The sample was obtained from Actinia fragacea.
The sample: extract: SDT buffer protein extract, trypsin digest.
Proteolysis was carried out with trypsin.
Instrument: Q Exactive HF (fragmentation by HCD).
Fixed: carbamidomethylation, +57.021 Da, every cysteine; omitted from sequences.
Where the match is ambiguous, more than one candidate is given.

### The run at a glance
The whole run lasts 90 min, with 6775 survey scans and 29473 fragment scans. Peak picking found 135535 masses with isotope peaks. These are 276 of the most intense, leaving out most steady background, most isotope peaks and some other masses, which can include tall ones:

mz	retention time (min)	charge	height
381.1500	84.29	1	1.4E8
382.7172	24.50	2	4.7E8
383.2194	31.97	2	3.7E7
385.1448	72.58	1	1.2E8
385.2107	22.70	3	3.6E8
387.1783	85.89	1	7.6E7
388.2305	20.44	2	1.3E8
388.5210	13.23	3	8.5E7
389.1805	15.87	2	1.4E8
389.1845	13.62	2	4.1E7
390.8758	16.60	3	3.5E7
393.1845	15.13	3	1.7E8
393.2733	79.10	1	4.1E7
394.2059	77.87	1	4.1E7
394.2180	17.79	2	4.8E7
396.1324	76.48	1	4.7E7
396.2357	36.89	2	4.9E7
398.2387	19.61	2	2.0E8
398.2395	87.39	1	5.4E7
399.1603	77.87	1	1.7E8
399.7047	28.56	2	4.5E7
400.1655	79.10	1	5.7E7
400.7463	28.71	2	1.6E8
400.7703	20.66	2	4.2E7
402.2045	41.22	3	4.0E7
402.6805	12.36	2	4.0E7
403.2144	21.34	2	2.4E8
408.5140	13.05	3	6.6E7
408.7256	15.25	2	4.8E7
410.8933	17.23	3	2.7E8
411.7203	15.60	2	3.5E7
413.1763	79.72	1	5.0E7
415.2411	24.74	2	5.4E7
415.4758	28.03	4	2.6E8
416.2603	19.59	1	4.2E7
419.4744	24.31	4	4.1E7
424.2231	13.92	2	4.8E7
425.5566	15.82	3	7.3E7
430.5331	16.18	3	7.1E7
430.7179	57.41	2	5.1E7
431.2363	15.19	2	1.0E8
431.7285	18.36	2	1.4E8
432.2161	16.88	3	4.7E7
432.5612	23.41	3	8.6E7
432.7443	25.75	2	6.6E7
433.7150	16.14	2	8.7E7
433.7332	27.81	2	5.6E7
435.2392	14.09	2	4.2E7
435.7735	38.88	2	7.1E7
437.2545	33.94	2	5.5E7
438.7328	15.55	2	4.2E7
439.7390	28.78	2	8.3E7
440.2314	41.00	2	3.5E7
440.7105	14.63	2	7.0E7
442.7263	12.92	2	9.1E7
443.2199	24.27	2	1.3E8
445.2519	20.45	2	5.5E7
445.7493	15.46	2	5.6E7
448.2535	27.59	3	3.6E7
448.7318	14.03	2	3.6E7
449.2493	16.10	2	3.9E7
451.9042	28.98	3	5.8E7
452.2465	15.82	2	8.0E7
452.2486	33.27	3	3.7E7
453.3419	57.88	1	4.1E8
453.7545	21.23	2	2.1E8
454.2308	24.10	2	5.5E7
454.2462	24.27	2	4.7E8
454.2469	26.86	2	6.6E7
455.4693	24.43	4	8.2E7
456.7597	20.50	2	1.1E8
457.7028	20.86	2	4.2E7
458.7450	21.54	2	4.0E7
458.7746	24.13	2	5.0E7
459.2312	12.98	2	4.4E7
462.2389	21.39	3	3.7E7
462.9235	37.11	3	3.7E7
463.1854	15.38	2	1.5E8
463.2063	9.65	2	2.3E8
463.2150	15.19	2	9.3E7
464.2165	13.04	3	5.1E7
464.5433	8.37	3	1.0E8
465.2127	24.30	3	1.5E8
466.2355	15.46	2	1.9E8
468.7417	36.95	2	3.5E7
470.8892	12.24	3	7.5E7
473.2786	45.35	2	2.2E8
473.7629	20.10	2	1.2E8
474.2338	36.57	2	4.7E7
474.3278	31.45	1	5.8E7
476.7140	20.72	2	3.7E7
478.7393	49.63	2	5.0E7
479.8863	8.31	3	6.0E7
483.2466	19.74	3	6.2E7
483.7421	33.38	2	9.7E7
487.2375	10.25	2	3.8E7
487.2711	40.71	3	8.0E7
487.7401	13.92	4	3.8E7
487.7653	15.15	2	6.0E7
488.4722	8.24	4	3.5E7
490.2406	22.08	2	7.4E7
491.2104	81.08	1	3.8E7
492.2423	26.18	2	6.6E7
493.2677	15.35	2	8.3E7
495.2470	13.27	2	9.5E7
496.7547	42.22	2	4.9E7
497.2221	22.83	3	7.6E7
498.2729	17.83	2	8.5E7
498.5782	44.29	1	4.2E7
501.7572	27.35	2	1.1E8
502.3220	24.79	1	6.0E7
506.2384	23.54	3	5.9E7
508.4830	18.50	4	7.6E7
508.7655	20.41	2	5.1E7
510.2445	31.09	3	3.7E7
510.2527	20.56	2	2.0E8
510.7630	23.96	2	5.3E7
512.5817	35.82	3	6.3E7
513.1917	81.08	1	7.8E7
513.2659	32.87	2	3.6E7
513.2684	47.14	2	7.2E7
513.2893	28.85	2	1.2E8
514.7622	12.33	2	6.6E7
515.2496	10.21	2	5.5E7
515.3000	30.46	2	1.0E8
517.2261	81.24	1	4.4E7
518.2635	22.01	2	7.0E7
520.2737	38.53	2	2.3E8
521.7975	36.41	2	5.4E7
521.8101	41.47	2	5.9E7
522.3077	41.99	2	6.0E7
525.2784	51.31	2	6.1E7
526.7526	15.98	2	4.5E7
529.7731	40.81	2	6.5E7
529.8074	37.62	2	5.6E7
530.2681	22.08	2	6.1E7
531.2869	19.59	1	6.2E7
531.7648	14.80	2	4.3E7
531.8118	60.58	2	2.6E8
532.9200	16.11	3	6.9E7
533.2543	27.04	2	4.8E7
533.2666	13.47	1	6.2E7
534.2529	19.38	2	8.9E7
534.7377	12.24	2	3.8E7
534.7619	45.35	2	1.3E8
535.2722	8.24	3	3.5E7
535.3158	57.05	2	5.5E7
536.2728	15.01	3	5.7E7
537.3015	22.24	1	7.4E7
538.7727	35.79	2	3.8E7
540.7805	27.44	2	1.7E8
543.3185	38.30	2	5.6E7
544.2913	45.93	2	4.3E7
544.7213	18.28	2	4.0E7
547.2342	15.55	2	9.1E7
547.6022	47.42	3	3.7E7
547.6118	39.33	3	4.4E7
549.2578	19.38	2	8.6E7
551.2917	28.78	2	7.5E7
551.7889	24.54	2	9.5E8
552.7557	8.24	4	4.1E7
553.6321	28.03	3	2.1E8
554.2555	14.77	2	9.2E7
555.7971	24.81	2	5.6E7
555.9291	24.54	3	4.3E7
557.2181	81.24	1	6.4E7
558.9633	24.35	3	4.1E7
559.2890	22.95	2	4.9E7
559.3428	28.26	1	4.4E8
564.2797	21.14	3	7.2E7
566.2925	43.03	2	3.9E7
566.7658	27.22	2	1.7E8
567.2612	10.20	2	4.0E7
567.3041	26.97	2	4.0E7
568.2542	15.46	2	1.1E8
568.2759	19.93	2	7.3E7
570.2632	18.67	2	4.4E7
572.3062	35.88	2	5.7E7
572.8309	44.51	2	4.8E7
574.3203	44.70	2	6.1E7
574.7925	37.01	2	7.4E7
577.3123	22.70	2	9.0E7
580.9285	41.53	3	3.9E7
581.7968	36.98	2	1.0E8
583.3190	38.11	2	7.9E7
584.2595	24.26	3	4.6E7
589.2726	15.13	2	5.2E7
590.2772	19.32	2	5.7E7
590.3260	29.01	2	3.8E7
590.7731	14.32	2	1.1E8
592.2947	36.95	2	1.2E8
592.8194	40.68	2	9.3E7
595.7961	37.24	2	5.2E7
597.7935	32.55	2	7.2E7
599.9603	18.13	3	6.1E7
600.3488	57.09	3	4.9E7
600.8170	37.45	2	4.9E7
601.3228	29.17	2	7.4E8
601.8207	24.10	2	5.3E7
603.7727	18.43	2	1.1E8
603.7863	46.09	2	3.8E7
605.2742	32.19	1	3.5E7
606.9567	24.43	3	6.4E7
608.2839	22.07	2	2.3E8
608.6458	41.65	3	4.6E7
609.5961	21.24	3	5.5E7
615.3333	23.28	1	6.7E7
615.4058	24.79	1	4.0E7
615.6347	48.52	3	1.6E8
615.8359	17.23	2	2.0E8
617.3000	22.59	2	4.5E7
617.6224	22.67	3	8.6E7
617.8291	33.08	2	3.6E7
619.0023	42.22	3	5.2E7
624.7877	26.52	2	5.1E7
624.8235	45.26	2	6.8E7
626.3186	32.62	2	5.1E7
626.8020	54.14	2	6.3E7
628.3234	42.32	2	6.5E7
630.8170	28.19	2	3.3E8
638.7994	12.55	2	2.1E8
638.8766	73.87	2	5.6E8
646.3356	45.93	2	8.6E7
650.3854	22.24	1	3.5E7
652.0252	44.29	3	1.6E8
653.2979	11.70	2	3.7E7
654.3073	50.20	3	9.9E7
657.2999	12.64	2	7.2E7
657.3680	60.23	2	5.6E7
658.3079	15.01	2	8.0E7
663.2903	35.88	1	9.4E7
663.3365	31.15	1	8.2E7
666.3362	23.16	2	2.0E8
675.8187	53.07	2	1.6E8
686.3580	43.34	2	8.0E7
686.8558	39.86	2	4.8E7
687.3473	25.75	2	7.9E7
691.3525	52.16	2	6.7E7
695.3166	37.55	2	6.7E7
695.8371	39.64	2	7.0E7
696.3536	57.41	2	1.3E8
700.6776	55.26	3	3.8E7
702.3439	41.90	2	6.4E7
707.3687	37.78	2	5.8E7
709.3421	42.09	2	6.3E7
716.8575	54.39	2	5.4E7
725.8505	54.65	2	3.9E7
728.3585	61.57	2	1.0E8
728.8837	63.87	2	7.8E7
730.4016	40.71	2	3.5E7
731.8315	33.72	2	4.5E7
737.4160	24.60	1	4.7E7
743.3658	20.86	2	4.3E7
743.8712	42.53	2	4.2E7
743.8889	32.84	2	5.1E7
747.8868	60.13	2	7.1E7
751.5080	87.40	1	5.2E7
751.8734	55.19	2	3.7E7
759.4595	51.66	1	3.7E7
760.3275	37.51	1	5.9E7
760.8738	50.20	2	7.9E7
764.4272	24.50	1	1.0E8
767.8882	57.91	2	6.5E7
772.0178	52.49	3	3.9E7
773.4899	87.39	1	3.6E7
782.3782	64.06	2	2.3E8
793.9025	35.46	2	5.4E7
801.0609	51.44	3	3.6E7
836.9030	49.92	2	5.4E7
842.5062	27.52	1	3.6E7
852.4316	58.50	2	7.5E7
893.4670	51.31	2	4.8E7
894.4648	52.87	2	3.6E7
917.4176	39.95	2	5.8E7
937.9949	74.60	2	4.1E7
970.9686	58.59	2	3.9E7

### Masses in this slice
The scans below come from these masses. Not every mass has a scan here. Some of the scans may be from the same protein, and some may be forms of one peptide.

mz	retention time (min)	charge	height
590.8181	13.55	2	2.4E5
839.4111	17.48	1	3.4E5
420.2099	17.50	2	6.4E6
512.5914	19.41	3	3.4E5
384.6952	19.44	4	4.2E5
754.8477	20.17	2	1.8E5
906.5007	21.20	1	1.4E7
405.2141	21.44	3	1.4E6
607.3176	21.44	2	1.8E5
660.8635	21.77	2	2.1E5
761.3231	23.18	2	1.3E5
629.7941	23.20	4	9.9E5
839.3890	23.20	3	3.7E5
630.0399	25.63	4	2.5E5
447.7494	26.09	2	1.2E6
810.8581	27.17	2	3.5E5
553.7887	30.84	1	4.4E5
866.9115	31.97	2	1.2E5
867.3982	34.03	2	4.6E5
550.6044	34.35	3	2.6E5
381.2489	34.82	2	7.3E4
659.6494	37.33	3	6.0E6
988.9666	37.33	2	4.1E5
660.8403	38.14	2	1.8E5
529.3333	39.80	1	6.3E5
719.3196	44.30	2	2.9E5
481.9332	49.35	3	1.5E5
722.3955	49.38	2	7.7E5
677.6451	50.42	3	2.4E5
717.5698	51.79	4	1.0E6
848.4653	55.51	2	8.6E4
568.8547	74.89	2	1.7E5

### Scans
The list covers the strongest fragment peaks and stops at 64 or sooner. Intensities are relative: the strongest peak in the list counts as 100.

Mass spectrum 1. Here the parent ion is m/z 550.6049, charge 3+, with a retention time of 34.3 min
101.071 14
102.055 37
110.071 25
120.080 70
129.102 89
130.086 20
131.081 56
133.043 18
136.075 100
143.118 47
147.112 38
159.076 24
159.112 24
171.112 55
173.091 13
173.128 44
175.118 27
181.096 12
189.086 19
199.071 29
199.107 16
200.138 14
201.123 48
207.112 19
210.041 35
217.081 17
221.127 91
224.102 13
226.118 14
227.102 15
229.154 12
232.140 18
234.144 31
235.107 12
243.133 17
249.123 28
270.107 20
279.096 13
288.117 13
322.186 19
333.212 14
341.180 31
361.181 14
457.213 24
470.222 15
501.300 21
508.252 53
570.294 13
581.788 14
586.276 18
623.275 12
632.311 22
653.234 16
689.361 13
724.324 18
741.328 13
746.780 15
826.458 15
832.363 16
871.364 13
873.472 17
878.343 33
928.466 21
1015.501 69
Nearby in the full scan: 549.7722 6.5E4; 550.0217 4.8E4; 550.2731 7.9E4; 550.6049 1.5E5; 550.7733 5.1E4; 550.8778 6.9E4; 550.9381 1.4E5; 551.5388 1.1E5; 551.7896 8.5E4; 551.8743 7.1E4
Candidate: ESAVTFSSEEHLVSK
Probability correct: 0.99
Identified fragments: 129.102 is y1-H2O, 120.080 is imm(F), 1015.501 is y9, 508.252 is y9 2+, 147.112 is y1, 102.055 is a1, 234.144 is y2, 199.071 is b2-H2O, 110.071 is imm(H), 632.311 is y11 2+, 928.466 is y8, 270.107 is b3-H2O, 130.086 is y1-NH3, 189.086 is a2, 217.081 is b2, 470.222 is b5-H2O, 333.212 is y3, 581.788 is y10 2+, 288.117 is b3

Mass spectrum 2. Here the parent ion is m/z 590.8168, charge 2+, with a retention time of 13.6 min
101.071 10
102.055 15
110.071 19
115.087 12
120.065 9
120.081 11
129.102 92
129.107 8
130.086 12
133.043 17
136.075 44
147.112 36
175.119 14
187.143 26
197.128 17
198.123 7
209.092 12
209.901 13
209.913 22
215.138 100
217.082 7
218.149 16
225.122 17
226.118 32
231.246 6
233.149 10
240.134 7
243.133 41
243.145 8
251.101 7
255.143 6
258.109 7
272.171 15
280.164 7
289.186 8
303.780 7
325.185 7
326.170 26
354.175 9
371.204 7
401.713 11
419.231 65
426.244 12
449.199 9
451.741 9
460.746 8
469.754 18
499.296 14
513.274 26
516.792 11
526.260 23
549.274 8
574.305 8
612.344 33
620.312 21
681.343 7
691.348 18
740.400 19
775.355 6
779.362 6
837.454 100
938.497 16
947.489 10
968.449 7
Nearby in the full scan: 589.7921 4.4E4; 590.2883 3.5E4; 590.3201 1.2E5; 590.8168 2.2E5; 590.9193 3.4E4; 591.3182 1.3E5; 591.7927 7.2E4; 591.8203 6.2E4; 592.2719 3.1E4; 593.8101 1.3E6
Candidate: ELTPQVSHAAK
Probability correct: 0.99
Identified fragments: 837.454 is y8, 215.138 is a2, 129.102 is y1-H2O, 419.231 is y8 2+, 243.133 is b2, 147.112 is y1, 612.344 is y6, 226.118 is int. PQ, 513.274 is y5, 326.170 is b3-H2O, 620.312 is int. PQVSHA, 740.400 is y7, 110.071 is imm(H), 469.754 is y9 2+, 225.122 is b2-H2O, 218.149 is y2, 938.497 is y9, 102.055 is a1, 130.086 is y1-NH3, 426.244 is y4, 101.071 is imm(Q), 460.746 is y9-H2O 2+, 549.274 is int. PQVSH, 289.186 is y3, 325.185 is int. PQV, 198.123 is int. PQ-CO

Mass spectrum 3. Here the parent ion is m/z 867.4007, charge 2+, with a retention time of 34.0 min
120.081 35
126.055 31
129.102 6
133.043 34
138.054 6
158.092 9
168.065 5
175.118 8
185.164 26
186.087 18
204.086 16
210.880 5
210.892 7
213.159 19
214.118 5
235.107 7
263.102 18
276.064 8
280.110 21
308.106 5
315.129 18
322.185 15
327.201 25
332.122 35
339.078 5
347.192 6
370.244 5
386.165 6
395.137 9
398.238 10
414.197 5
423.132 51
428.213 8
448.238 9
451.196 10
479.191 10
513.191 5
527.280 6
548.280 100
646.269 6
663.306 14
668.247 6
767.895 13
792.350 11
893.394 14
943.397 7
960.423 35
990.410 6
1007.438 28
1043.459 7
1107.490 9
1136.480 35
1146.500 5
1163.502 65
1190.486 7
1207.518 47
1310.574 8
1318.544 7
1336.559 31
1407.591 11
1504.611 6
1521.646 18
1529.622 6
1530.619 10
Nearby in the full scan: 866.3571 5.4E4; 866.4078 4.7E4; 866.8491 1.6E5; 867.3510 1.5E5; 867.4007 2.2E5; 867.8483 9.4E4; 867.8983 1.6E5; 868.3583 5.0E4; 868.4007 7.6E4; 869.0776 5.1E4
Candidate: LVNAEAENTEDPEFR
Probability correct: 0.99
Identified fragments: 548.280 is y4, 1207.518 is y10, 120.081 is imm(F), 1136.480 is y9, 1336.559 is y11, 1007.438 is y8, 185.164 is a2, 327.201 is b3, 213.159 is b2, 1521.646 is y13, 315.129 is int. NAE, 186.087 is int. NA, 322.185 is y2, 893.394 is y7, 663.306 is y5, 1407.591 is y12, 792.350 is y6, 398.238 is b4, 158.092 is y1-NH3, 175.118 is y1, 1190.486 is y10-NH3, 1318.544 is y11-H2O, 990.410 is y8-NH3, 1504.611 is y13-NH3, 386.165 is int. NAEA, 527.280 is b5, 370.244 is a4, 214.118 is int. VN, 414.197 is int. VNAE

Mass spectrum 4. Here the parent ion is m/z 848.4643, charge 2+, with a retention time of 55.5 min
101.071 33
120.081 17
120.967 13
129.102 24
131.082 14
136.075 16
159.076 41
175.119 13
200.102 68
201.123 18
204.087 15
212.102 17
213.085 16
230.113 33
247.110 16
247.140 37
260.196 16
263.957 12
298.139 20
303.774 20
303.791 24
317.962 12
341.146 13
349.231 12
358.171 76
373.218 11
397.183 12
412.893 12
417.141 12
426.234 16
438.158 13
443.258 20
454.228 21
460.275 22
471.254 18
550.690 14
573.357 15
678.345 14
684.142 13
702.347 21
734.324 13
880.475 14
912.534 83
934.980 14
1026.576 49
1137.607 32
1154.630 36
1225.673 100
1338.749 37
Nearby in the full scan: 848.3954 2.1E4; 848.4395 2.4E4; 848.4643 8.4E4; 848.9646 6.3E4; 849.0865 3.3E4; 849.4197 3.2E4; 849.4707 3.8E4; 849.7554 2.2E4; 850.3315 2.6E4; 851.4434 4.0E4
Candidate: SAAQIAQNPELLAELK
Probability correct: 0.99
Identified fragments: 1225.673 is y11, 912.534 is y8, 358.171 is b4, 200.102 is int. AQ, 1026.576 is y9, 159.076 is b2, 1338.749 is y12, 1154.630 is y10, 230.113 is b3, 101.071 is imm(Q), 1137.607 is y10-NH3, 129.102 is y1-H2O, 460.275 is y4, 454.228 is b5-NH3, 443.258 is a5, 471.254 is b5, 212.102 is b3-H2O, 260.196 is y2, 573.357 is y5, 131.082 is a2, 341.146 is b4-NH3

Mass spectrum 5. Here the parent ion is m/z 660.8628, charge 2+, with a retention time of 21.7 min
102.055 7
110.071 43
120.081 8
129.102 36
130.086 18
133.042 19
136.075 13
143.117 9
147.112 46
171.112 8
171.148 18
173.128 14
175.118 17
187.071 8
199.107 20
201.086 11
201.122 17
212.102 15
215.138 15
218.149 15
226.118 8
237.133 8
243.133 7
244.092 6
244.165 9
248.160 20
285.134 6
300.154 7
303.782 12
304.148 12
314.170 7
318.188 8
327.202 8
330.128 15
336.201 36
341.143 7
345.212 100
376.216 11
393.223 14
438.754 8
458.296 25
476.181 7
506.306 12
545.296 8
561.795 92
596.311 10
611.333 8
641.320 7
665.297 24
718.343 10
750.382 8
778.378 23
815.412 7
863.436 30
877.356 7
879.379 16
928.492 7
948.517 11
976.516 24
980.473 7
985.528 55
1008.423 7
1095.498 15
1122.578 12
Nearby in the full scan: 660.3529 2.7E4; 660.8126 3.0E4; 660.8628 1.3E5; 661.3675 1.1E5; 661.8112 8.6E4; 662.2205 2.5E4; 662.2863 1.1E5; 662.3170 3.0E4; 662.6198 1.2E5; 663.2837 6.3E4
Candidate: VVHGIQNDIPTK
Probability correct: 0.99
Identified fragments: 345.212 is y3, 561.795 is y10 2+, 985.528 is y9, 147.112 is y1, 110.071 is imm(H), 336.201 is b3, 129.102 is y1-H2O, 863.436 is b8, 458.296 is y4, 976.516 is b9, 199.107 is int. PT, 248.160 is y2, 130.086 is y1-NH3, 171.148 is a2, 393.223 is b4, 506.306 is b5, 1122.578 is y10, 948.517 is a9, 143.117 is int. GI-CO, 171.112 is int. GI, 318.188 is b3-H2O, 611.333 is y11 2+, 237.133 is int. VH, 327.202 is y3-H2O

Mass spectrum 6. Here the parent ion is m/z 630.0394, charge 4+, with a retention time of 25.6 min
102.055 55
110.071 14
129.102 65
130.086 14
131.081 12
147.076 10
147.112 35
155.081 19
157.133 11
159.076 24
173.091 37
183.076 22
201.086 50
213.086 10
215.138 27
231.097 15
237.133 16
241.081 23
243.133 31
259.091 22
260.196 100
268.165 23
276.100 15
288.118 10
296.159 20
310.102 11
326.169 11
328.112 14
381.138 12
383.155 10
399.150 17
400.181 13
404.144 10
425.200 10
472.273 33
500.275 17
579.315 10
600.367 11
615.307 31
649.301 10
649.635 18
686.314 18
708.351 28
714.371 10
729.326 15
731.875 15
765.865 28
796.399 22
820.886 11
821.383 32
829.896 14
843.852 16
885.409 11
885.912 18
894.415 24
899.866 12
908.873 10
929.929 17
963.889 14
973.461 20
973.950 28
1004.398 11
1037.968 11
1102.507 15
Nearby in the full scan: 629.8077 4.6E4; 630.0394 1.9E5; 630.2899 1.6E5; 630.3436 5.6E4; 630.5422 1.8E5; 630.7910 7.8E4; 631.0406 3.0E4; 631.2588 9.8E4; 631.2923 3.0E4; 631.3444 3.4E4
Candidate: EAIEESAEQN(deam)GQKEDEEKPDLK
Probability correct: 0.98
Identified fragments: 260.196 is y2, 129.102 is y1-H2O, 102.055 is a1, 201.086 is b2, 173.091 is a2, 147.112 is y1, 472.273 is y4, 821.383 is y14-NH3 2+, 243.133 is int. IE, 765.865 is y13 2+, 708.351 is y12 2+, 215.138 is int. IE-CO, 894.415 is y15 2+, 159.076 is int. SA, 241.081 is int. EE-H2O, 183.076 is b2-H2O, 259.091 is int. EE, 296.159 is b3-H2O, 649.635 is y17 3+ isotope, 885.912 is y15-H2O 2+ isotope, 929.929 is y16 2+, 231.097 is int. EE-CO, 130.086 is y1-NH3, 829.896 is y14 2+, 131.081 is int. SA-CO, 1037.968 is y18 2+, 326.169 is int. PDL, 600.367 is y5, 885.409 is y15-H2O 2+, 820.886 is y14-H2O 2+, 425.200 is b4-H2O, 649.301 is y17 3+, 213.086 is int. PD, 288.118 is int. ESA

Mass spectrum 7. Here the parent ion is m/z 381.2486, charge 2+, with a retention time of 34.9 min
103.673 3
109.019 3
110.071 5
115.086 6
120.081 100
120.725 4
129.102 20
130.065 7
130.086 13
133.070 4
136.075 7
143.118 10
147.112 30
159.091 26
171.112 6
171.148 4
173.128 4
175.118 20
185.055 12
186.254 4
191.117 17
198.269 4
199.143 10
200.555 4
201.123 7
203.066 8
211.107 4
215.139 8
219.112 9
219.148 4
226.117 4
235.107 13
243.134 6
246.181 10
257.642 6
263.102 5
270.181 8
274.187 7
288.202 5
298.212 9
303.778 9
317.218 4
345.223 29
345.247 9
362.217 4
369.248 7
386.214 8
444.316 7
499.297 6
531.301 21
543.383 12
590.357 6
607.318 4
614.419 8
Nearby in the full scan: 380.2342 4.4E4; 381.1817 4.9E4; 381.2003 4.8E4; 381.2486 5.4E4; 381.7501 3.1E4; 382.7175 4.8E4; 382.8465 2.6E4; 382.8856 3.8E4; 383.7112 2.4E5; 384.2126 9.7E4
Candidate: FAVVVVK
Probability correct: 0.99
Identified fragments: 120.081 is imm(F), 147.112 is y1, 129.102 is y1-H2O, 191.117 is a2, 130.086 is y1-NH3, 543.383 is y5, 246.181 is y2, 219.112 is b2, 298.212 is int. VVV, 345.247 is y3, 614.419 is y6, 270.181 is int. AVV, 444.316 is y4, 369.248 is int. AVVV

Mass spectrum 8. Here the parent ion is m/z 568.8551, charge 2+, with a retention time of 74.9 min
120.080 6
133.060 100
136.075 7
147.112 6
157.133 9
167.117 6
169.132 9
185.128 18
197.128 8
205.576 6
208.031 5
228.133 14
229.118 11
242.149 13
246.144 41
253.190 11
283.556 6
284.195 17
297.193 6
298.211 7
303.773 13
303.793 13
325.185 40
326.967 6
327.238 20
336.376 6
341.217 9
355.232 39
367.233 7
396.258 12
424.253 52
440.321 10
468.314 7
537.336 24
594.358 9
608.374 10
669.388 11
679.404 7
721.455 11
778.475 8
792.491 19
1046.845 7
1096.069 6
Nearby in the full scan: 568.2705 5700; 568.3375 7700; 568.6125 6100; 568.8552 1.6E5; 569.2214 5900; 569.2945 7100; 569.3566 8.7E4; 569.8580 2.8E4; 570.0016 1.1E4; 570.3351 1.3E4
Candidate: IALGLPVGAVIN
Probability correct: 0.99
Identified fragments: 133.060 is y1, 424.253 is int. PVGAV, 246.144 is y2, 325.185 is int. PVGA, 355.232 is b4, 537.336 is int. PVGAVI, 327.238 is a4, 792.491 is b9, 185.128 is b2, 284.195 is int. LGL, 228.133 is y2-H2O, 242.149 is int. ALG, 721.455 is b8, 669.388 is y7, 229.118 is y2-NH3, 440.321 is a5, 157.133 is a2, 169.132 is int. PV-CO, 341.217 is int. GAVI, 197.128 is int. PV, 468.314 is b5, 298.211 is b3, 367.233 is int. GLPV, 167.117 is b2-H2O

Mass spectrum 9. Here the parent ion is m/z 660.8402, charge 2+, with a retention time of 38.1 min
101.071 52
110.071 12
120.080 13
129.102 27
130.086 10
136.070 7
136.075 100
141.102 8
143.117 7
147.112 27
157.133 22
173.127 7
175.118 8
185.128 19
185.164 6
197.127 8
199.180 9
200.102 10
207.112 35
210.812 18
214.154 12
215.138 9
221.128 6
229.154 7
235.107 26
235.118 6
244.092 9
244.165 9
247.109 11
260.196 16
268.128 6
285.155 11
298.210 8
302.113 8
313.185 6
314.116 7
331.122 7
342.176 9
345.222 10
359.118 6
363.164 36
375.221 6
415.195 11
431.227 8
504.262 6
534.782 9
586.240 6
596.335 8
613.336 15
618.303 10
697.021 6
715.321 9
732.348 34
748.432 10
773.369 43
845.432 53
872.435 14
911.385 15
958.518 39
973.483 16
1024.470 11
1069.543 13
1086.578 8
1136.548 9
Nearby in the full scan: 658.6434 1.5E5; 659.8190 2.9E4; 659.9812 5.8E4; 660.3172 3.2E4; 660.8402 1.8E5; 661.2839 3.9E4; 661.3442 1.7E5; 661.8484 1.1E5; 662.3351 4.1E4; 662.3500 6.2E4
Candidate: YAQLLNNEDLK
Probability correct: 0.99
Identified fragments: 136.075 is imm(Y), 845.432 is y7, 101.071 is imm(Q), 958.518 is y8, 363.164 is b3, 207.112 is a2, 732.348 is y6, 129.102 is y1-H2O, 147.112 is y1, 235.107 is b2, 260.196 is y2, 1069.543 is y9-NH3, 618.303 is y5, 130.086 is y1-NH3, 200.102 is int. AQ, 534.782 is y9-H2O 2+, 342.176 is int. LNN, 715.321 is y6-NH3, 244.092 is int. NE, 1086.578 is y9, 313.185 is int. AQL, 504.262 is y4, 359.118 is int. NED, 375.221 is y3

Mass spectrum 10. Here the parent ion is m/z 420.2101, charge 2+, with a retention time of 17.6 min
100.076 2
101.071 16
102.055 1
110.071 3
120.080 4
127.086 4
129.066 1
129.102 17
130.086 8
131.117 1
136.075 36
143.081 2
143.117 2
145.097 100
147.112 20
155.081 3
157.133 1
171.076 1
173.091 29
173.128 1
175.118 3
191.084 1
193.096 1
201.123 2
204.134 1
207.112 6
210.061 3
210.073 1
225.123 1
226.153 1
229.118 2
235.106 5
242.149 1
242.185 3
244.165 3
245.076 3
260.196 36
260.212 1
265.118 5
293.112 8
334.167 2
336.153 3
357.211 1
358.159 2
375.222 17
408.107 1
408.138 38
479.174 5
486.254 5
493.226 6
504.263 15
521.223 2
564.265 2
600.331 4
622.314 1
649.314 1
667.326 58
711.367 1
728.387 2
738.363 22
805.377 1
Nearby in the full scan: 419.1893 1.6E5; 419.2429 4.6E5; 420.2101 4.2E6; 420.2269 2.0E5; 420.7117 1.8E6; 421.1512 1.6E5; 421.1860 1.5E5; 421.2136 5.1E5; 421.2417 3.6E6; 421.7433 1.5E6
Candidate: TAYEDLK
Probability correct: 0.99
Identified fragments: 145.097 is a2, 667.326 is y5, 408.138 is int. YED, 260.196 is y2, 136.075 is imm(Y), 173.091 is b2, 738.363 is y6, 147.112 is y1, 129.102 is y1-H2O, 375.222 is y3, 504.263 is y4, 293.112 is int. YE, 130.086 is y1-NH3, 207.112 is int. AY-CO, 235.106 is int. AY, 265.118 is int. YE-CO, 479.174 is int. AYED, 486.254 is y4-H2O, 242.185 is y2-H2O, 336.153 is b3, 245.076 is int. ED, 155.081 is b2-H2O, 521.223 is int. YEDL, 201.123 is int. DL-CO, 358.159 is int. EDL, 334.167 is y5 2+, 229.118 is int. DL, 102.055 is imm(E), 357.211 is y3-H2O, 649.314 is y5-H2O

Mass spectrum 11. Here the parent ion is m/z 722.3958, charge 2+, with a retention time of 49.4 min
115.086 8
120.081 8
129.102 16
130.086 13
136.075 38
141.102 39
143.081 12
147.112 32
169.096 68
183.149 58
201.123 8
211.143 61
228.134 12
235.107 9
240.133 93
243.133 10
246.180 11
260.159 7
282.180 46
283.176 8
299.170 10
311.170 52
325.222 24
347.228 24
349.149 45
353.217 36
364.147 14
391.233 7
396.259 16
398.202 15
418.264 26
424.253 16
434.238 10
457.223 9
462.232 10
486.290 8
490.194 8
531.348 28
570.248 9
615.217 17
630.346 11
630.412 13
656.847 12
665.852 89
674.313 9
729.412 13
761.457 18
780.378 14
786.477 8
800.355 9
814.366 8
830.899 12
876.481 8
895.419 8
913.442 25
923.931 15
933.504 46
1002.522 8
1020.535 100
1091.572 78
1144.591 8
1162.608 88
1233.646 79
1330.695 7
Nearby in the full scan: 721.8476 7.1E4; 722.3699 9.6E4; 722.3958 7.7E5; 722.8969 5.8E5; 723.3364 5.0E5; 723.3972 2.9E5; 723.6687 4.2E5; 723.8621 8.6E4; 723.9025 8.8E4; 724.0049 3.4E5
Candidate: LPAAASGDMVLATVK
Probability correct: 0.99
Identified fragments: 1020.535 is y10, 240.133 is int. PAA, 665.852 is y14 2+, 1162.608 is y12, 1233.646 is y13, 1091.572 is y11, 169.096 is int. PA, 211.143 is b2, 183.149 is a2, 311.170 is int. PAAA, 933.504 is y9, 282.180 is b3, 141.102 is int. PA-CO, 353.217 is b4, 147.112 is y1, 531.348 is y5, 418.264 is y4, 913.442 is b10, 347.228 is y3, 325.222 is a4, 761.457 is y7, 129.102 is y1-H2O, 424.253 is b5, 396.259 is a5, 398.202 is int. PAAAS, 630.412 is y6, 130.086 is y1-NH3, 143.081 is int. AA, 656.847 is y14-H2O 2+, 246.180 is y2, 876.481 is y8, 1002.522 is y10-H2O, 1144.591 is y12-H2O, 814.366 is b9, 115.086 is int. AA-CO, 201.123 is int. TV, 1330.695 is y14

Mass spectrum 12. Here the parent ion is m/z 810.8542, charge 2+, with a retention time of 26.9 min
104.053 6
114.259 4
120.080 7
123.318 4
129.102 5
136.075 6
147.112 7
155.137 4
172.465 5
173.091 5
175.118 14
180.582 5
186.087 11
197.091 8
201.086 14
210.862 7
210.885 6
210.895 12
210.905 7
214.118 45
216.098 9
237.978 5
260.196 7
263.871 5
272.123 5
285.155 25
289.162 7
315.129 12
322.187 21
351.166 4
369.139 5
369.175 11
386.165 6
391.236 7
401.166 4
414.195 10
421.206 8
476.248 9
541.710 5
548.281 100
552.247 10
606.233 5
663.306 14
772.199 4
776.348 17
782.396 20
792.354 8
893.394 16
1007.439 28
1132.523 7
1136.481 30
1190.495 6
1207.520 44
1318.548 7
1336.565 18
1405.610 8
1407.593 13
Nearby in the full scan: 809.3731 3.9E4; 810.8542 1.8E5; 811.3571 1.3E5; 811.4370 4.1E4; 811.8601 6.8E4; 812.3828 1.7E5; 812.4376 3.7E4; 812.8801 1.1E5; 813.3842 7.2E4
Compared with scan 3, this peptide measures about 113.09 Da lighter. Recurring here: scan 3's y5, y6, y7, y8, y9, y10, y11 and y12. Moved by the same mass: that scan's b5 to 414.195 (b4 here).
Candidate: VNAEAENTEDPEFR
Probability correct: 0.99
Identified fragments: 548.281 is y4, 214.118 is b2, 1207.520 is y10, 1136.481 is y9, 1007.439 is y8, 285.155 is b3, 322.187 is y2, 1336.565 is y11, 893.394 is y7, 663.306 is y5, 201.086 is int. AE, 175.118 is y1, 1407.593 is y12, 315.129 is int. NAE, 186.087 is int. NA, 414.195 is b4, 216.098 is int. NT, 792.354 is y6, 197.091 is b2-NH3, 120.080 is imm(F), 1318.548 is y11-H2O, 1190.495 is y10-NH3, 386.165 is int. NAEA, 173.091 is int. AE-CO, 272.123 is int. AEA, 401.166 is int. AEAE

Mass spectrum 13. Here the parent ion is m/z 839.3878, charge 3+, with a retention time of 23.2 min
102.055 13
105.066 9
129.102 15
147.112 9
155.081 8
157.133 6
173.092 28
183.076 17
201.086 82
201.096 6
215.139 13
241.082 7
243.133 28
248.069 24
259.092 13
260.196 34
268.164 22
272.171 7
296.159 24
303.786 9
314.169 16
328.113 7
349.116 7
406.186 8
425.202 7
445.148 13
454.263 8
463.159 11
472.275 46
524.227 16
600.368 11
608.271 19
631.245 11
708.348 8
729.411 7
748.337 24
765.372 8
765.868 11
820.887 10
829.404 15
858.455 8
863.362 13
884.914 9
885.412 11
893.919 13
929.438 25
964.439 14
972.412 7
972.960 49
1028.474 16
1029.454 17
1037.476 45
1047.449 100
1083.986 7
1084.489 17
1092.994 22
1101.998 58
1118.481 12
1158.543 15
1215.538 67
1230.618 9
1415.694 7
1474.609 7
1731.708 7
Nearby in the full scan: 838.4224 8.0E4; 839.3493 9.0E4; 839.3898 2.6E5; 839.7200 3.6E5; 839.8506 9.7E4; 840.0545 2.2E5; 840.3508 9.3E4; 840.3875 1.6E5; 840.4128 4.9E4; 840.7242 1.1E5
Against scan 6, this peptide measures about 0.99 Da lighter. The peaks in common include scan 6's b2, y1, y2, y4, y5 and y12 2+. Moved by the same mass, divided by the ion's charge: that scan's y13 2+ to 765.372, y14 2+ to 829.404, y15 2+ to 893.919, y16 2+ to 929.438, y18 2+ to 1037.476.
Candidate: EAIEESAEQNGQKEDEEKPDLK
Probability correct: 0.99
Identified fragments: 201.086 is b2, 1101.998 is y19 2+, 972.960 is y17 2+, 472.275 is y4, 1037.476 is y18 2+, 260.196 is y2, 243.133 is int. IE, 173.092 is a2, 929.438 is y16 2+, 296.159 is b3-H2O, 1092.994 is y19-H2O 2+, 183.076 is b2-H2O, 314.169 is b3, 1028.474 is y18-H2O 2+, 829.404 is y14 2+, 129.102 is y1-H2O, 1158.543 is y20 2+, 964.439 is y17-NH3 2+, 259.092 is int. EE, 215.139 is int. IE-CO, 893.919 is y15 2+, 102.055 is a1, 885.412 is y15-NH3 2+, 765.868 is y13 2+ isotope, 600.368 is y5, 820.887 is y14-NH3 2+, 1230.618 is y10, 147.112 is y1, 884.914 is y15-H2O 2+, 858.455 is y7, 765.372 is y13 2+, 708.348 is y12 2+, 454.263 is y4-H2O, 729.411 is y6, 1415.694 is y12, 425.202 is b4-H2O, 241.082 is int. EE-H2O

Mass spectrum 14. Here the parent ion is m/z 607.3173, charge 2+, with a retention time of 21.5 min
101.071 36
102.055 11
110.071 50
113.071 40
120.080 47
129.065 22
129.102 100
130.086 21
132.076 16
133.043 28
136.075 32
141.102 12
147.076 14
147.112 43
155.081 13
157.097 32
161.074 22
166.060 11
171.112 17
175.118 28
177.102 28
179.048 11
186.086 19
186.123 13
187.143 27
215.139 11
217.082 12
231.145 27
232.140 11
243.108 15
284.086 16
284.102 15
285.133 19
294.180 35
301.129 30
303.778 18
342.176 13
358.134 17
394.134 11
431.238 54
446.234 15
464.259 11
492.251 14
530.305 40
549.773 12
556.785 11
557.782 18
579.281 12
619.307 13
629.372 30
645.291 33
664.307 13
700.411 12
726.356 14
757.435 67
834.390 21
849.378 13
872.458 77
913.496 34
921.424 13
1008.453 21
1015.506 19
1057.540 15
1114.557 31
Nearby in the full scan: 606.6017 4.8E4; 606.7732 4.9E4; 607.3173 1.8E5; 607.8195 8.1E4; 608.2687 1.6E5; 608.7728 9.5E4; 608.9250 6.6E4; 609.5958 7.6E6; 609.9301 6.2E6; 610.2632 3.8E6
Candidate: VGGQDGAVVHFK
Probability correct: 0.99
Identified fragments: 129.102 is a2, 872.458 is y8, 757.435 is y7, 431.238 is y3, 110.071 is imm(H), 120.080 is imm(F), 147.112 is y1, 530.305 is y4, 101.071 is imm(Q), 294.180 is y2, 157.097 is b2, 1114.557 is y11, 629.372 is y5, 129.065 is int. GA, 130.086 is y1-NH3, 285.133 is int. HF, 186.086 is int. GQ, 557.782 is y11 2+, 358.134 is int. GGQD, 171.112 is int. AV, 1057.540 is y10, 243.108 is int. GGQ, 492.251 is y9-NH3 2+, 186.123 is a3, 342.176 is b4, 700.411 is y6

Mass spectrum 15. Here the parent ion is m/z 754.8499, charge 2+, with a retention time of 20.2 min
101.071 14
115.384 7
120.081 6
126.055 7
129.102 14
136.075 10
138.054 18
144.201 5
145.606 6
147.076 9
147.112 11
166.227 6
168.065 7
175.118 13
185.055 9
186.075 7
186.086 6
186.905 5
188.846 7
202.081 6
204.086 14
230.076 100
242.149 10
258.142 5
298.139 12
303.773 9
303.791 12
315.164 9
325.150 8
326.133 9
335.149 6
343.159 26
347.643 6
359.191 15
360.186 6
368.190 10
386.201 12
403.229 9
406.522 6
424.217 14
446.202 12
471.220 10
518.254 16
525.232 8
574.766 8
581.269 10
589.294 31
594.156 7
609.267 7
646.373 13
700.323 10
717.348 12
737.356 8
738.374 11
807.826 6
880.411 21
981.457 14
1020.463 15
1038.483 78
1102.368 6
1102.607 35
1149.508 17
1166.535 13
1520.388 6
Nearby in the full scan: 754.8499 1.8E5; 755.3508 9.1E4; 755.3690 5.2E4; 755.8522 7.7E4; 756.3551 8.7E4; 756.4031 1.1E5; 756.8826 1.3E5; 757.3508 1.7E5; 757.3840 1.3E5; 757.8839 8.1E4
Candidate: DNLQGTYQADQQK
Probability correct: 0.99
Identified fragments: 230.076 is b2, 1038.483 is y9, 589.294 is y5, 343.159 is b3, 880.411 is y7, 1149.508 is y10-NH3, 518.254 is y4, 1020.463 is y9-H2O, 101.071 is imm(Q), 129.102 is y1-H2O, 981.457 is y8, 1166.535 is y10, 717.348 is y6, 386.201 is y3-NH3, 147.112 is y1, 242.149 is int. LQ, 136.075 is imm(Y), 700.323 is y6-NH3, 471.220 is b4, 315.164 is a3, 403.229 is y3, 326.133 is b3-NH3, 325.150 is b3-H2O, 574.766 is y10-H2O 2+, 186.086 is int. QG, 202.081 is a2, 258.142 is y2-NH3

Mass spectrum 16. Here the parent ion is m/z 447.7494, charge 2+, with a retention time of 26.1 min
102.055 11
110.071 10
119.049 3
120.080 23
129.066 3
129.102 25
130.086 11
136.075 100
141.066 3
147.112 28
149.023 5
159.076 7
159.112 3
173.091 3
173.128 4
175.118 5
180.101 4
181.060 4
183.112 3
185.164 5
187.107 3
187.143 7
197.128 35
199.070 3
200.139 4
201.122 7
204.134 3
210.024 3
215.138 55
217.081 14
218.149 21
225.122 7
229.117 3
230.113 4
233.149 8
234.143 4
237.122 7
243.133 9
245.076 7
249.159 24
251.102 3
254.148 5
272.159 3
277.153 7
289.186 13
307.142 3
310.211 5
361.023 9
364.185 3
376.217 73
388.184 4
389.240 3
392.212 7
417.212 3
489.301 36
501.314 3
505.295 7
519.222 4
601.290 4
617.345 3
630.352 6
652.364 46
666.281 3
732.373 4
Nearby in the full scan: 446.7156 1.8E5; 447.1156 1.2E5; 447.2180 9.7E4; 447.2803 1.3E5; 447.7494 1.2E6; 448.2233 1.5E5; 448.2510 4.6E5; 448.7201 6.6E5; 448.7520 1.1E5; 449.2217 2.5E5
Candidate: ELYISAAK
Probability correct: 0.99
Identified fragments: 136.075 is imm(Y), 376.217 is y4, 215.138 is a2, 652.364 is y6, 489.301 is y5, 147.112 is y1, 129.102 is y1-H2O, 249.159 is int. LY-CO, 218.149 is y2, 289.186 is y3, 102.055 is a1, 130.086 is y1-NH3, 243.133 is b2, 277.153 is int. LY, 159.076 is int. SA, 225.122 is b2-H2O, 201.122 is y2-NH3, 200.139 is y2-H2O, 388.184 is b3-H2O, 180.101 is y4-NH3 2+, 230.113 is int. SAA, 141.066 is int. SA-H2O, 272.159 is y3-NH3, 364.185 is int. YIS

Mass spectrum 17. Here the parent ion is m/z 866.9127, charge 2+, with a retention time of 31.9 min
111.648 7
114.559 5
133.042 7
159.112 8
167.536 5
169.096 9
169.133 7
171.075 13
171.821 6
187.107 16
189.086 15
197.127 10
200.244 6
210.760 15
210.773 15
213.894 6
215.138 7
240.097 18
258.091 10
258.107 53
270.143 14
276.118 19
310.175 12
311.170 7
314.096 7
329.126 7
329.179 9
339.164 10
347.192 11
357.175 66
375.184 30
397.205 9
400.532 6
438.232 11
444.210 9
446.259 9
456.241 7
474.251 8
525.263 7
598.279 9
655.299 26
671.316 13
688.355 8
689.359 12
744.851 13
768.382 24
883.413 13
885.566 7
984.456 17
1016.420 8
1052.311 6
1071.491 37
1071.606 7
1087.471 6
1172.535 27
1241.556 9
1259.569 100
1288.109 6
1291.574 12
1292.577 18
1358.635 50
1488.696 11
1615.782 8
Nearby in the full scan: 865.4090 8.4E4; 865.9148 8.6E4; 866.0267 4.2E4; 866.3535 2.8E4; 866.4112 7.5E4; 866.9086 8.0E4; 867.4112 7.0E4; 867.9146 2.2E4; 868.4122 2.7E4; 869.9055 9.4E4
Candidate: STSVVSTSTDLGGGSSYK
Probability correct: 0.99
Identified fragments: 1259.569 is y13, 357.175 is b4-H2O, 258.107 is b3-H2O, 1358.635 is y14, 1071.491 is y11, 375.184 is b4, 1172.535 is y12, 655.299 is y7, 768.382 is y8, 276.118 is b3, 984.456 is y10, 187.107 is int. SV, 189.086 is b2, 171.075 is b2-H2O, 883.413 is y9, 671.316 is y14-NH3 2+, 310.175 is y2, 347.192 is a4, 1241.556 is y13-H2O, 397.205 is y3, 169.096 is int. SV-H2O, 446.259 is a5, 598.279 is y6, 474.251 is b5, 159.112 is int. SV-CO, 456.241 is b5-H2O

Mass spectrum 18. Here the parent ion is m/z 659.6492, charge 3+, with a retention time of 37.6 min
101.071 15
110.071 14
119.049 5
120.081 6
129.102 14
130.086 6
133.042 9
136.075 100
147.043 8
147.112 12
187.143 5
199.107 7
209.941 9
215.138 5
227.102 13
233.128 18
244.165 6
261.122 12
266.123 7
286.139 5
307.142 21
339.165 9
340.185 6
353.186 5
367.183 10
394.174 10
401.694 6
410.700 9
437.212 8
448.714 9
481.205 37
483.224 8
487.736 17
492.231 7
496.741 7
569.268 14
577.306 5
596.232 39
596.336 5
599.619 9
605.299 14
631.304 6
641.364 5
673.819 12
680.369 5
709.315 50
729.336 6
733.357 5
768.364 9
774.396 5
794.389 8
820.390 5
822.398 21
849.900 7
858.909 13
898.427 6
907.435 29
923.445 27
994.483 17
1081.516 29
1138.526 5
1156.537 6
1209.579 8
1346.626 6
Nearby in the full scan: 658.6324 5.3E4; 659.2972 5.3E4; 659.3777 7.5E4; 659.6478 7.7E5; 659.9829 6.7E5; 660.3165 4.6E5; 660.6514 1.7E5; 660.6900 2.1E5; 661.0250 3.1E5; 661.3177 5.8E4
Candidate: YPELQHQSATLLDSSCK
Probability correct: 0.75
Could also be: other 0.25
Identified fragments: 136.075 is imm(Y), 709.315 is y6, 596.232 is y5, 481.205 is y4, 1081.516 is y10, 907.435 is y16 2+, 923.445 is y8, 822.398 is y7, 307.142 is y2, 233.128 is a2, 994.483 is y9, 101.071 is imm(Q), 569.268 is b10-H2O 2+, 605.299 is int. PELQH, 110.071 is imm(H), 129.102 is y1-H2O, 858.909 is y15 2+, 227.102 is int. PE, 673.819 is y12 2+, 261.122 is b2, 147.112 is y1, 394.174 is y3, 768.364 is b6, 133.042 is imm(C(cam)), 448.714 is b7 2+, 483.224 is b8-H2O 2+, 1209.579 is y11, 794.389 is y14 2+, 849.900 is y15-H2O 2+, 492.231 is b8 2+, 266.123 is int. QH, 199.107 is int. PE-CO, 631.304 is b5, 130.086 is y1-NH3, 1346.626 is y12, 729.336 is y13-NH3 2+, 340.185 is int. PEL, 898.427 is y16-H2O 2+, 215.138 is int. TL, 733.357 is int. PELQHQ, 187.143 is int. TL-CO

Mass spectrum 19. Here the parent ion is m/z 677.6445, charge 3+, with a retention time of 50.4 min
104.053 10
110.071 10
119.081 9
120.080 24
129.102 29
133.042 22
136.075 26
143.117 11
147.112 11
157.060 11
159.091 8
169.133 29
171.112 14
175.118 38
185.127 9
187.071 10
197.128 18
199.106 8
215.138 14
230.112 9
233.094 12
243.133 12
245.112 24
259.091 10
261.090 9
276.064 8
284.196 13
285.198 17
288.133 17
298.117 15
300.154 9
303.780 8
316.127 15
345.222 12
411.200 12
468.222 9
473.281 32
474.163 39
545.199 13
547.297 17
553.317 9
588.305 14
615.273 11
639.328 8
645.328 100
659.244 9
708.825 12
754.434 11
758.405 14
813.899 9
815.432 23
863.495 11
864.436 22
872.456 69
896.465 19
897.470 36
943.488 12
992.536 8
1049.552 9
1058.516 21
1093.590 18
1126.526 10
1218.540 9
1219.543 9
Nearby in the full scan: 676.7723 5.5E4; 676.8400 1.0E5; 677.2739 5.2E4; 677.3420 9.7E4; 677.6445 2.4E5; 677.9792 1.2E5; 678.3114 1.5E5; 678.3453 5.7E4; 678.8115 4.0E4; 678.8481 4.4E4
Candidate: EWIGEPTCDAGGLGDQAVR
Probability correct: 0.99
Identified fragments: 645.328 is y6, 872.456 is y9, 474.163 is int. PTCD, 175.118 is y1, 473.281 is y4, 815.432 is y8, 133.042 is imm(C(cam)), 1058.516 is y11, 288.133 is a2, 316.127 is b2, 298.117 is b2-H2O, 171.112 is int. IG, 588.305 is y5, 758.405 is y7, 545.199 is int. PTCDA, 708.825 is y14 2+, 411.200 is b3-H2O, 345.222 is y3, 943.488 is y10, 615.273 is b5, 143.117 is int. IG-CO, 187.071 is int. GE, 468.222 is b4-H2O, 1219.543 is y12 isotope, 1218.540 is y12, 300.154 is int. IGE, 159.091 is imm(W), 199.106 is int. PT, 276.064 is int. CD

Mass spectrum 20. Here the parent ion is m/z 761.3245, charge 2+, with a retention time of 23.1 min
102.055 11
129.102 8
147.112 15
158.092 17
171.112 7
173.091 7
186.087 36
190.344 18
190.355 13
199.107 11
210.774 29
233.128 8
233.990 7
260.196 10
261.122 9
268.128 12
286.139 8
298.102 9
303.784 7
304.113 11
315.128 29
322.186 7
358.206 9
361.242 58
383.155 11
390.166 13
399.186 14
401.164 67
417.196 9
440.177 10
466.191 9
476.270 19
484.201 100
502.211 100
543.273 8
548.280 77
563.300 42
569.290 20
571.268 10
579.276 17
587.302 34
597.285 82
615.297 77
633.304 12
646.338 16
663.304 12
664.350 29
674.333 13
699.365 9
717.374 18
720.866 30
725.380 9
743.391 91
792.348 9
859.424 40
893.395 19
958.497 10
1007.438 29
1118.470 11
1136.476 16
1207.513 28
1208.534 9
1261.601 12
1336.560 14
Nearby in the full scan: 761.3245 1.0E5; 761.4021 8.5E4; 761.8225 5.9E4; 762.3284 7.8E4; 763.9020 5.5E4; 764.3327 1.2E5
Against scan 12, the neutral mass is about 99.06 Da lighter. Shared peaks include that scan's y4, y5, y6, y7, y8, y9, y10 and y11. Moved by the same mass: scan 12's b4 to 315.128 (b3 here).
Candidate: NAEAENTEDPEFR
Probability correct: 0.99
Identified fragments: 548.280 is y4, 401.164 is int. AEAE, 186.087 is b2, 315.128 is b3, 1007.438 is y8, 1207.513 is y10, 893.395 is y7, 158.092 is a2, 1136.476 is y9, 1336.560 is y11, 663.304 is y5, 1118.470 is y9-H2O, 102.055 is imm(E), 298.102 is b3-NH3, 792.348 is y6, 322.186 is y2

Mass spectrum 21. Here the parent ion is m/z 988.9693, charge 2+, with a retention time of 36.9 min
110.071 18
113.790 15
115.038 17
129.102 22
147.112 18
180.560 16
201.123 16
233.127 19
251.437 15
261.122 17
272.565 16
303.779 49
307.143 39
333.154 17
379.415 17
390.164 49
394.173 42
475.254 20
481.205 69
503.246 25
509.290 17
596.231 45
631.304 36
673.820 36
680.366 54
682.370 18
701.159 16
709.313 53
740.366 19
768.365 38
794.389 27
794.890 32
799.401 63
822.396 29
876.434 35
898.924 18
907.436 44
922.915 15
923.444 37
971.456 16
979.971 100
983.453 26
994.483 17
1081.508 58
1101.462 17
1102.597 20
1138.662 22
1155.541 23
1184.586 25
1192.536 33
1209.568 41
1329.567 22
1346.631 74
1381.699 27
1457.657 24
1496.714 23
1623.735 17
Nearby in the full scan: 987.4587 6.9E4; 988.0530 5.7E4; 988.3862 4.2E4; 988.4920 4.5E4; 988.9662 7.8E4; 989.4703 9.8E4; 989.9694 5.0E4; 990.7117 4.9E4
Candidate: YPELQHQSATLLDSSCK
Probability correct: 0.75
Could also be: other 0.25
Identified fragments: 979.971 is prec-H2O 2+, 1346.631 is y12, 481.205 is y4, 1081.508 is y10, 709.313 is y6, 390.164 is b3, 596.231 is y5, 907.436 is y16 2+, 394.173 is y3, 1209.568 is y11, 307.143 is y2, 768.365 is b6, 923.444 is y8, 673.820 is y12 2+, 631.304 is b5, 1192.536 is y11-NH3, 794.890 is y14 2+ isotope, 822.396 is y7, 794.389 is y14 2+, 1381.699 is b12, 983.453 is b8, 503.246 is b4, 1457.657 is y13-NH3, 1496.714 is b13, 1155.541 is b10, 129.102 is y1-H2O, 475.254 is a4, 740.366 is a6, 233.127 is a2, 147.112 is y1, 110.071 is imm(H), 898.924 is y16-NH3 2+, 261.122 is b2, 994.483 is y9

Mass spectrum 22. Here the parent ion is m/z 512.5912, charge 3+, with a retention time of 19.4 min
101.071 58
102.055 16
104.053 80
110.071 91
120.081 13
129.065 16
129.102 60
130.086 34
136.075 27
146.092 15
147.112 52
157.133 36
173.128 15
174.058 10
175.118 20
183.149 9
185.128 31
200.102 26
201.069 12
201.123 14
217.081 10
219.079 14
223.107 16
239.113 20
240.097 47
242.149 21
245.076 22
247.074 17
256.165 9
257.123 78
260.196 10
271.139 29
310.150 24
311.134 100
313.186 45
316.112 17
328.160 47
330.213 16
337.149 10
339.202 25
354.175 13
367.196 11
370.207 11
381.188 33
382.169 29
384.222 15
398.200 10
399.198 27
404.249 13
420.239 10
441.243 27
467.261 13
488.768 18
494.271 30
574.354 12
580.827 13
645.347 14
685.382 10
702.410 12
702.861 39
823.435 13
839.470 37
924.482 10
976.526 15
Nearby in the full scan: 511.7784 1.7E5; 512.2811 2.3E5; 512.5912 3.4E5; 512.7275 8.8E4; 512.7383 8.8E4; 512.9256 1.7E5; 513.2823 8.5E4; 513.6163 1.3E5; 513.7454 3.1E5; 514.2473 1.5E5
Candidate: MDEAIHHQGISGIK
Probability correct: 0.99
Identified fragments: 110.071 is imm(H), 104.053 is imm(M), 129.102 is y1-H2O, 101.071 is imm(Q), 147.112 is y1, 702.861 is y13 2+, 839.470 is y8, 130.086 is y1-NH3, 488.768 is y9 2+, 247.074 is b2, 316.112 is int. DEA, 102.055 is imm(E), 976.526 is y9, 645.347 is y12 2+, 219.079 is a2, 580.827 is y11 2+, 404.249 is y4, 702.410 is y7, 574.354 is y6, 260.196 is y2, 420.239 is y8 2+, 685.382 is y7-NH3

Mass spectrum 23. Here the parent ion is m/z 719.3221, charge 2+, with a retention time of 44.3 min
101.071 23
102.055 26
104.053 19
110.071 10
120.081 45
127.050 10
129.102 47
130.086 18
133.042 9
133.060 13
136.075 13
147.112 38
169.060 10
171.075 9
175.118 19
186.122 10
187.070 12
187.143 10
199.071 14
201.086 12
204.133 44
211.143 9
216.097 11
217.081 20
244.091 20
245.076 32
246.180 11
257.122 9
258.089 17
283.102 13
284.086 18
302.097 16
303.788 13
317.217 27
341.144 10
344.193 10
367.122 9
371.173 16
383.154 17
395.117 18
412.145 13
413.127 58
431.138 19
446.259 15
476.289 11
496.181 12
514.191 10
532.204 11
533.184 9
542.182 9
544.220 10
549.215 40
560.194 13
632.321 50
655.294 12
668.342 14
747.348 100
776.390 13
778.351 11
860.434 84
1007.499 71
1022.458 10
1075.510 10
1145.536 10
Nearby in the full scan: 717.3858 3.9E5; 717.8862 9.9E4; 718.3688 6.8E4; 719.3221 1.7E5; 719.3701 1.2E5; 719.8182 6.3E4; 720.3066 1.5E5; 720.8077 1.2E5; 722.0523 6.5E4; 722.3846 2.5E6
Candidate: EGN(deam)EFIDGEELGK
Probability correct: 0.99
Identified fragments: 747.348 is y7, 860.434 is y8, 1007.499 is y9, 413.127 is b4-H2O, 632.321 is y6, 129.102 is y1-H2O, 120.081 is imm(F), 204.133 is y2, 147.112 is y1, 245.076 is int. N(deam)E, 317.217 is y3, 102.055 is a1, 217.081 is int. N(deam)E-CO, 431.138 is b4, 130.086 is y1-NH3, 284.086 is b3-H2O, 302.097 is b3, 446.259 is y4, 560.194 is b5-H2O, 187.070 is b2, 169.060 is b2-H2O, 186.122 is y2-H2O

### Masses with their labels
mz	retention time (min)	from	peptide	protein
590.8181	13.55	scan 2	ELTPQVSHAAK	Vinculin (A0A6P8HPZ5)
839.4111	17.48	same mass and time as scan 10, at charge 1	TAYEDLK	Tubulin-specific chaperone A (A0A6P8J110)
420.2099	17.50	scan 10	TAYEDLK	Tubulin-specific chaperone A (A0A6P8J110)
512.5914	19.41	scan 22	MDEAIHHQGISGIK	Vinculin (A0A6P8HPZ5)
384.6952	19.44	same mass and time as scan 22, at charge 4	MDEAIHHQGISGIK	Vinculin (A0A6P8HPZ5)
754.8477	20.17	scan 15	DNLQGTYQADQQK	Ubiquitin-associated protein 2-like isoform X1 (A0A6P8HP15)
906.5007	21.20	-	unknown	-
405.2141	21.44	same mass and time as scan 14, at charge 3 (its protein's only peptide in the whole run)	VGGQDGAVVHFK	Small ubiquitin-related modifier (A0A6P8JFU1) (rests on one peptide)
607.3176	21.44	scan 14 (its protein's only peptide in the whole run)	VGGQDGAVVHFK	Small ubiquitin-related modifier (A0A6P8JFU1) (rests on one peptide)
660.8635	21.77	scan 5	VVHGIQNDIPTK	Uncharacterized protein LOC116291863 isoform X1 (A0A6P8HQL1)
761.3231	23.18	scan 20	NAEAENTEDPEFR	Vinculin (A0A6P8HPZ5)
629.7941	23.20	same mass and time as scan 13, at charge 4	EAIEESAEQNGQKEDEEKPDLK	HIV Tat-specific factor 1-like (A0A6P8IJX9)
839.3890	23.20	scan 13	EAIEESAEQNGQKEDEEKPDLK	HIV Tat-specific factor 1-like (A0A6P8IJX9)
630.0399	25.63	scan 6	EAIEESAEQN(deam)GQKEDEEKPDLK	HIV Tat-specific factor 1-like (A0A6P8IJX9)
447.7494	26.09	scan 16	ELYISAAK	40S ribosomal protein S7 (A0A6P8HXZ5)
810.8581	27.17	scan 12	VNAEAENTEDPEFR	Vinculin (A0A6P8HPZ5)
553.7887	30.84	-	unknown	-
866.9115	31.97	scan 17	STSVVSTSTDLGGGSSYK	Ubiquitin-associated protein 2-like isoform X1 (A0A6P8HP15)
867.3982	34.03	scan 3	LVNAEAENTEDPEFR	Vinculin (A0A6P8HPZ5)
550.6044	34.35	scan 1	ESAVTFSSEEHLVSK	Ubiquitin-associated protein 2-like isoform X1 (A0A6P8HP15)
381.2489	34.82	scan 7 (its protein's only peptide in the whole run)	FAVVVVK	Piwi-like protein 1 (A0A6P8HSQ4) (rests on one peptide)
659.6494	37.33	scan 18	YPELQHQSATLLDSSCK (uncertain)	-
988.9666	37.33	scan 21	YPELQHQSATLLDSSCK (uncertain)	-
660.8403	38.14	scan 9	YAQLLNNEDLK	Ubiquitin-associated protein 2-like isoform X1 (A0A6P8HP15)
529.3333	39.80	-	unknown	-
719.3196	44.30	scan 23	EGN(deam)EFIDGEELGK	HIV Tat-specific factor 1-like (A0A6P8IJX9)
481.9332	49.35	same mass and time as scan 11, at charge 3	LPAAASGDMVLATVK	Large ribosomal subunit protein uL14 (A0A6P8HUQ6)
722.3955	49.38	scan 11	LPAAASGDMVLATVK	Large ribosomal subunit protein uL14 (A0A6P8HUQ6)
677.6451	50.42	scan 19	EWIGEPTCDAGGLGDQAVR	Vinculin (A0A6P8HPZ5)
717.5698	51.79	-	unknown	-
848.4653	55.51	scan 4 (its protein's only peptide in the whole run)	SAAQIAQNPELLAELK	Dystrobrevin beta-like (A0A6P8HMI6) (rests on one peptide)
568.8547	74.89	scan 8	IALGLPVGAVIN	Large ribosomal subunit protein uL14 (A0A6P8HUQ6)

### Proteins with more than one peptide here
- Scans 1, 9, 15 and 17: 4 peptides of Ubiquitin-associated protein 2-like isoform X1 (LOC116294621, A0A6P8HP15, Actinia tenebrosa). These scans cover residues 29-39, 454-468, 750-762 and 883-900 of its 1006 residues.
- Scans 2, 3, 12, 19, 20 and 22: 6 peptides of Vinculin (LOC116293823, A0A6P8HPZ5, Actinia tenebrosa). These scans cover residues 278-296, 363-376, 560-570 and 656-670 of its 970 residues.
- Scans 6, 13 and 23: 2 peptides of HIV Tat-specific factor 1-like (LOC116301984, A0A6P8IJX9, Actinia tenebrosa). These scans cover residues 71-83 and 152-173 of its 202 residues.
- Scans 8 and 11: 2 peptides of Large ribosomal subunit protein uL14 (LOC116295442, A0A6P8HUQ6, Actinia tenebrosa). These scans cover residues 16-27 and 52-66 of its 140 residues.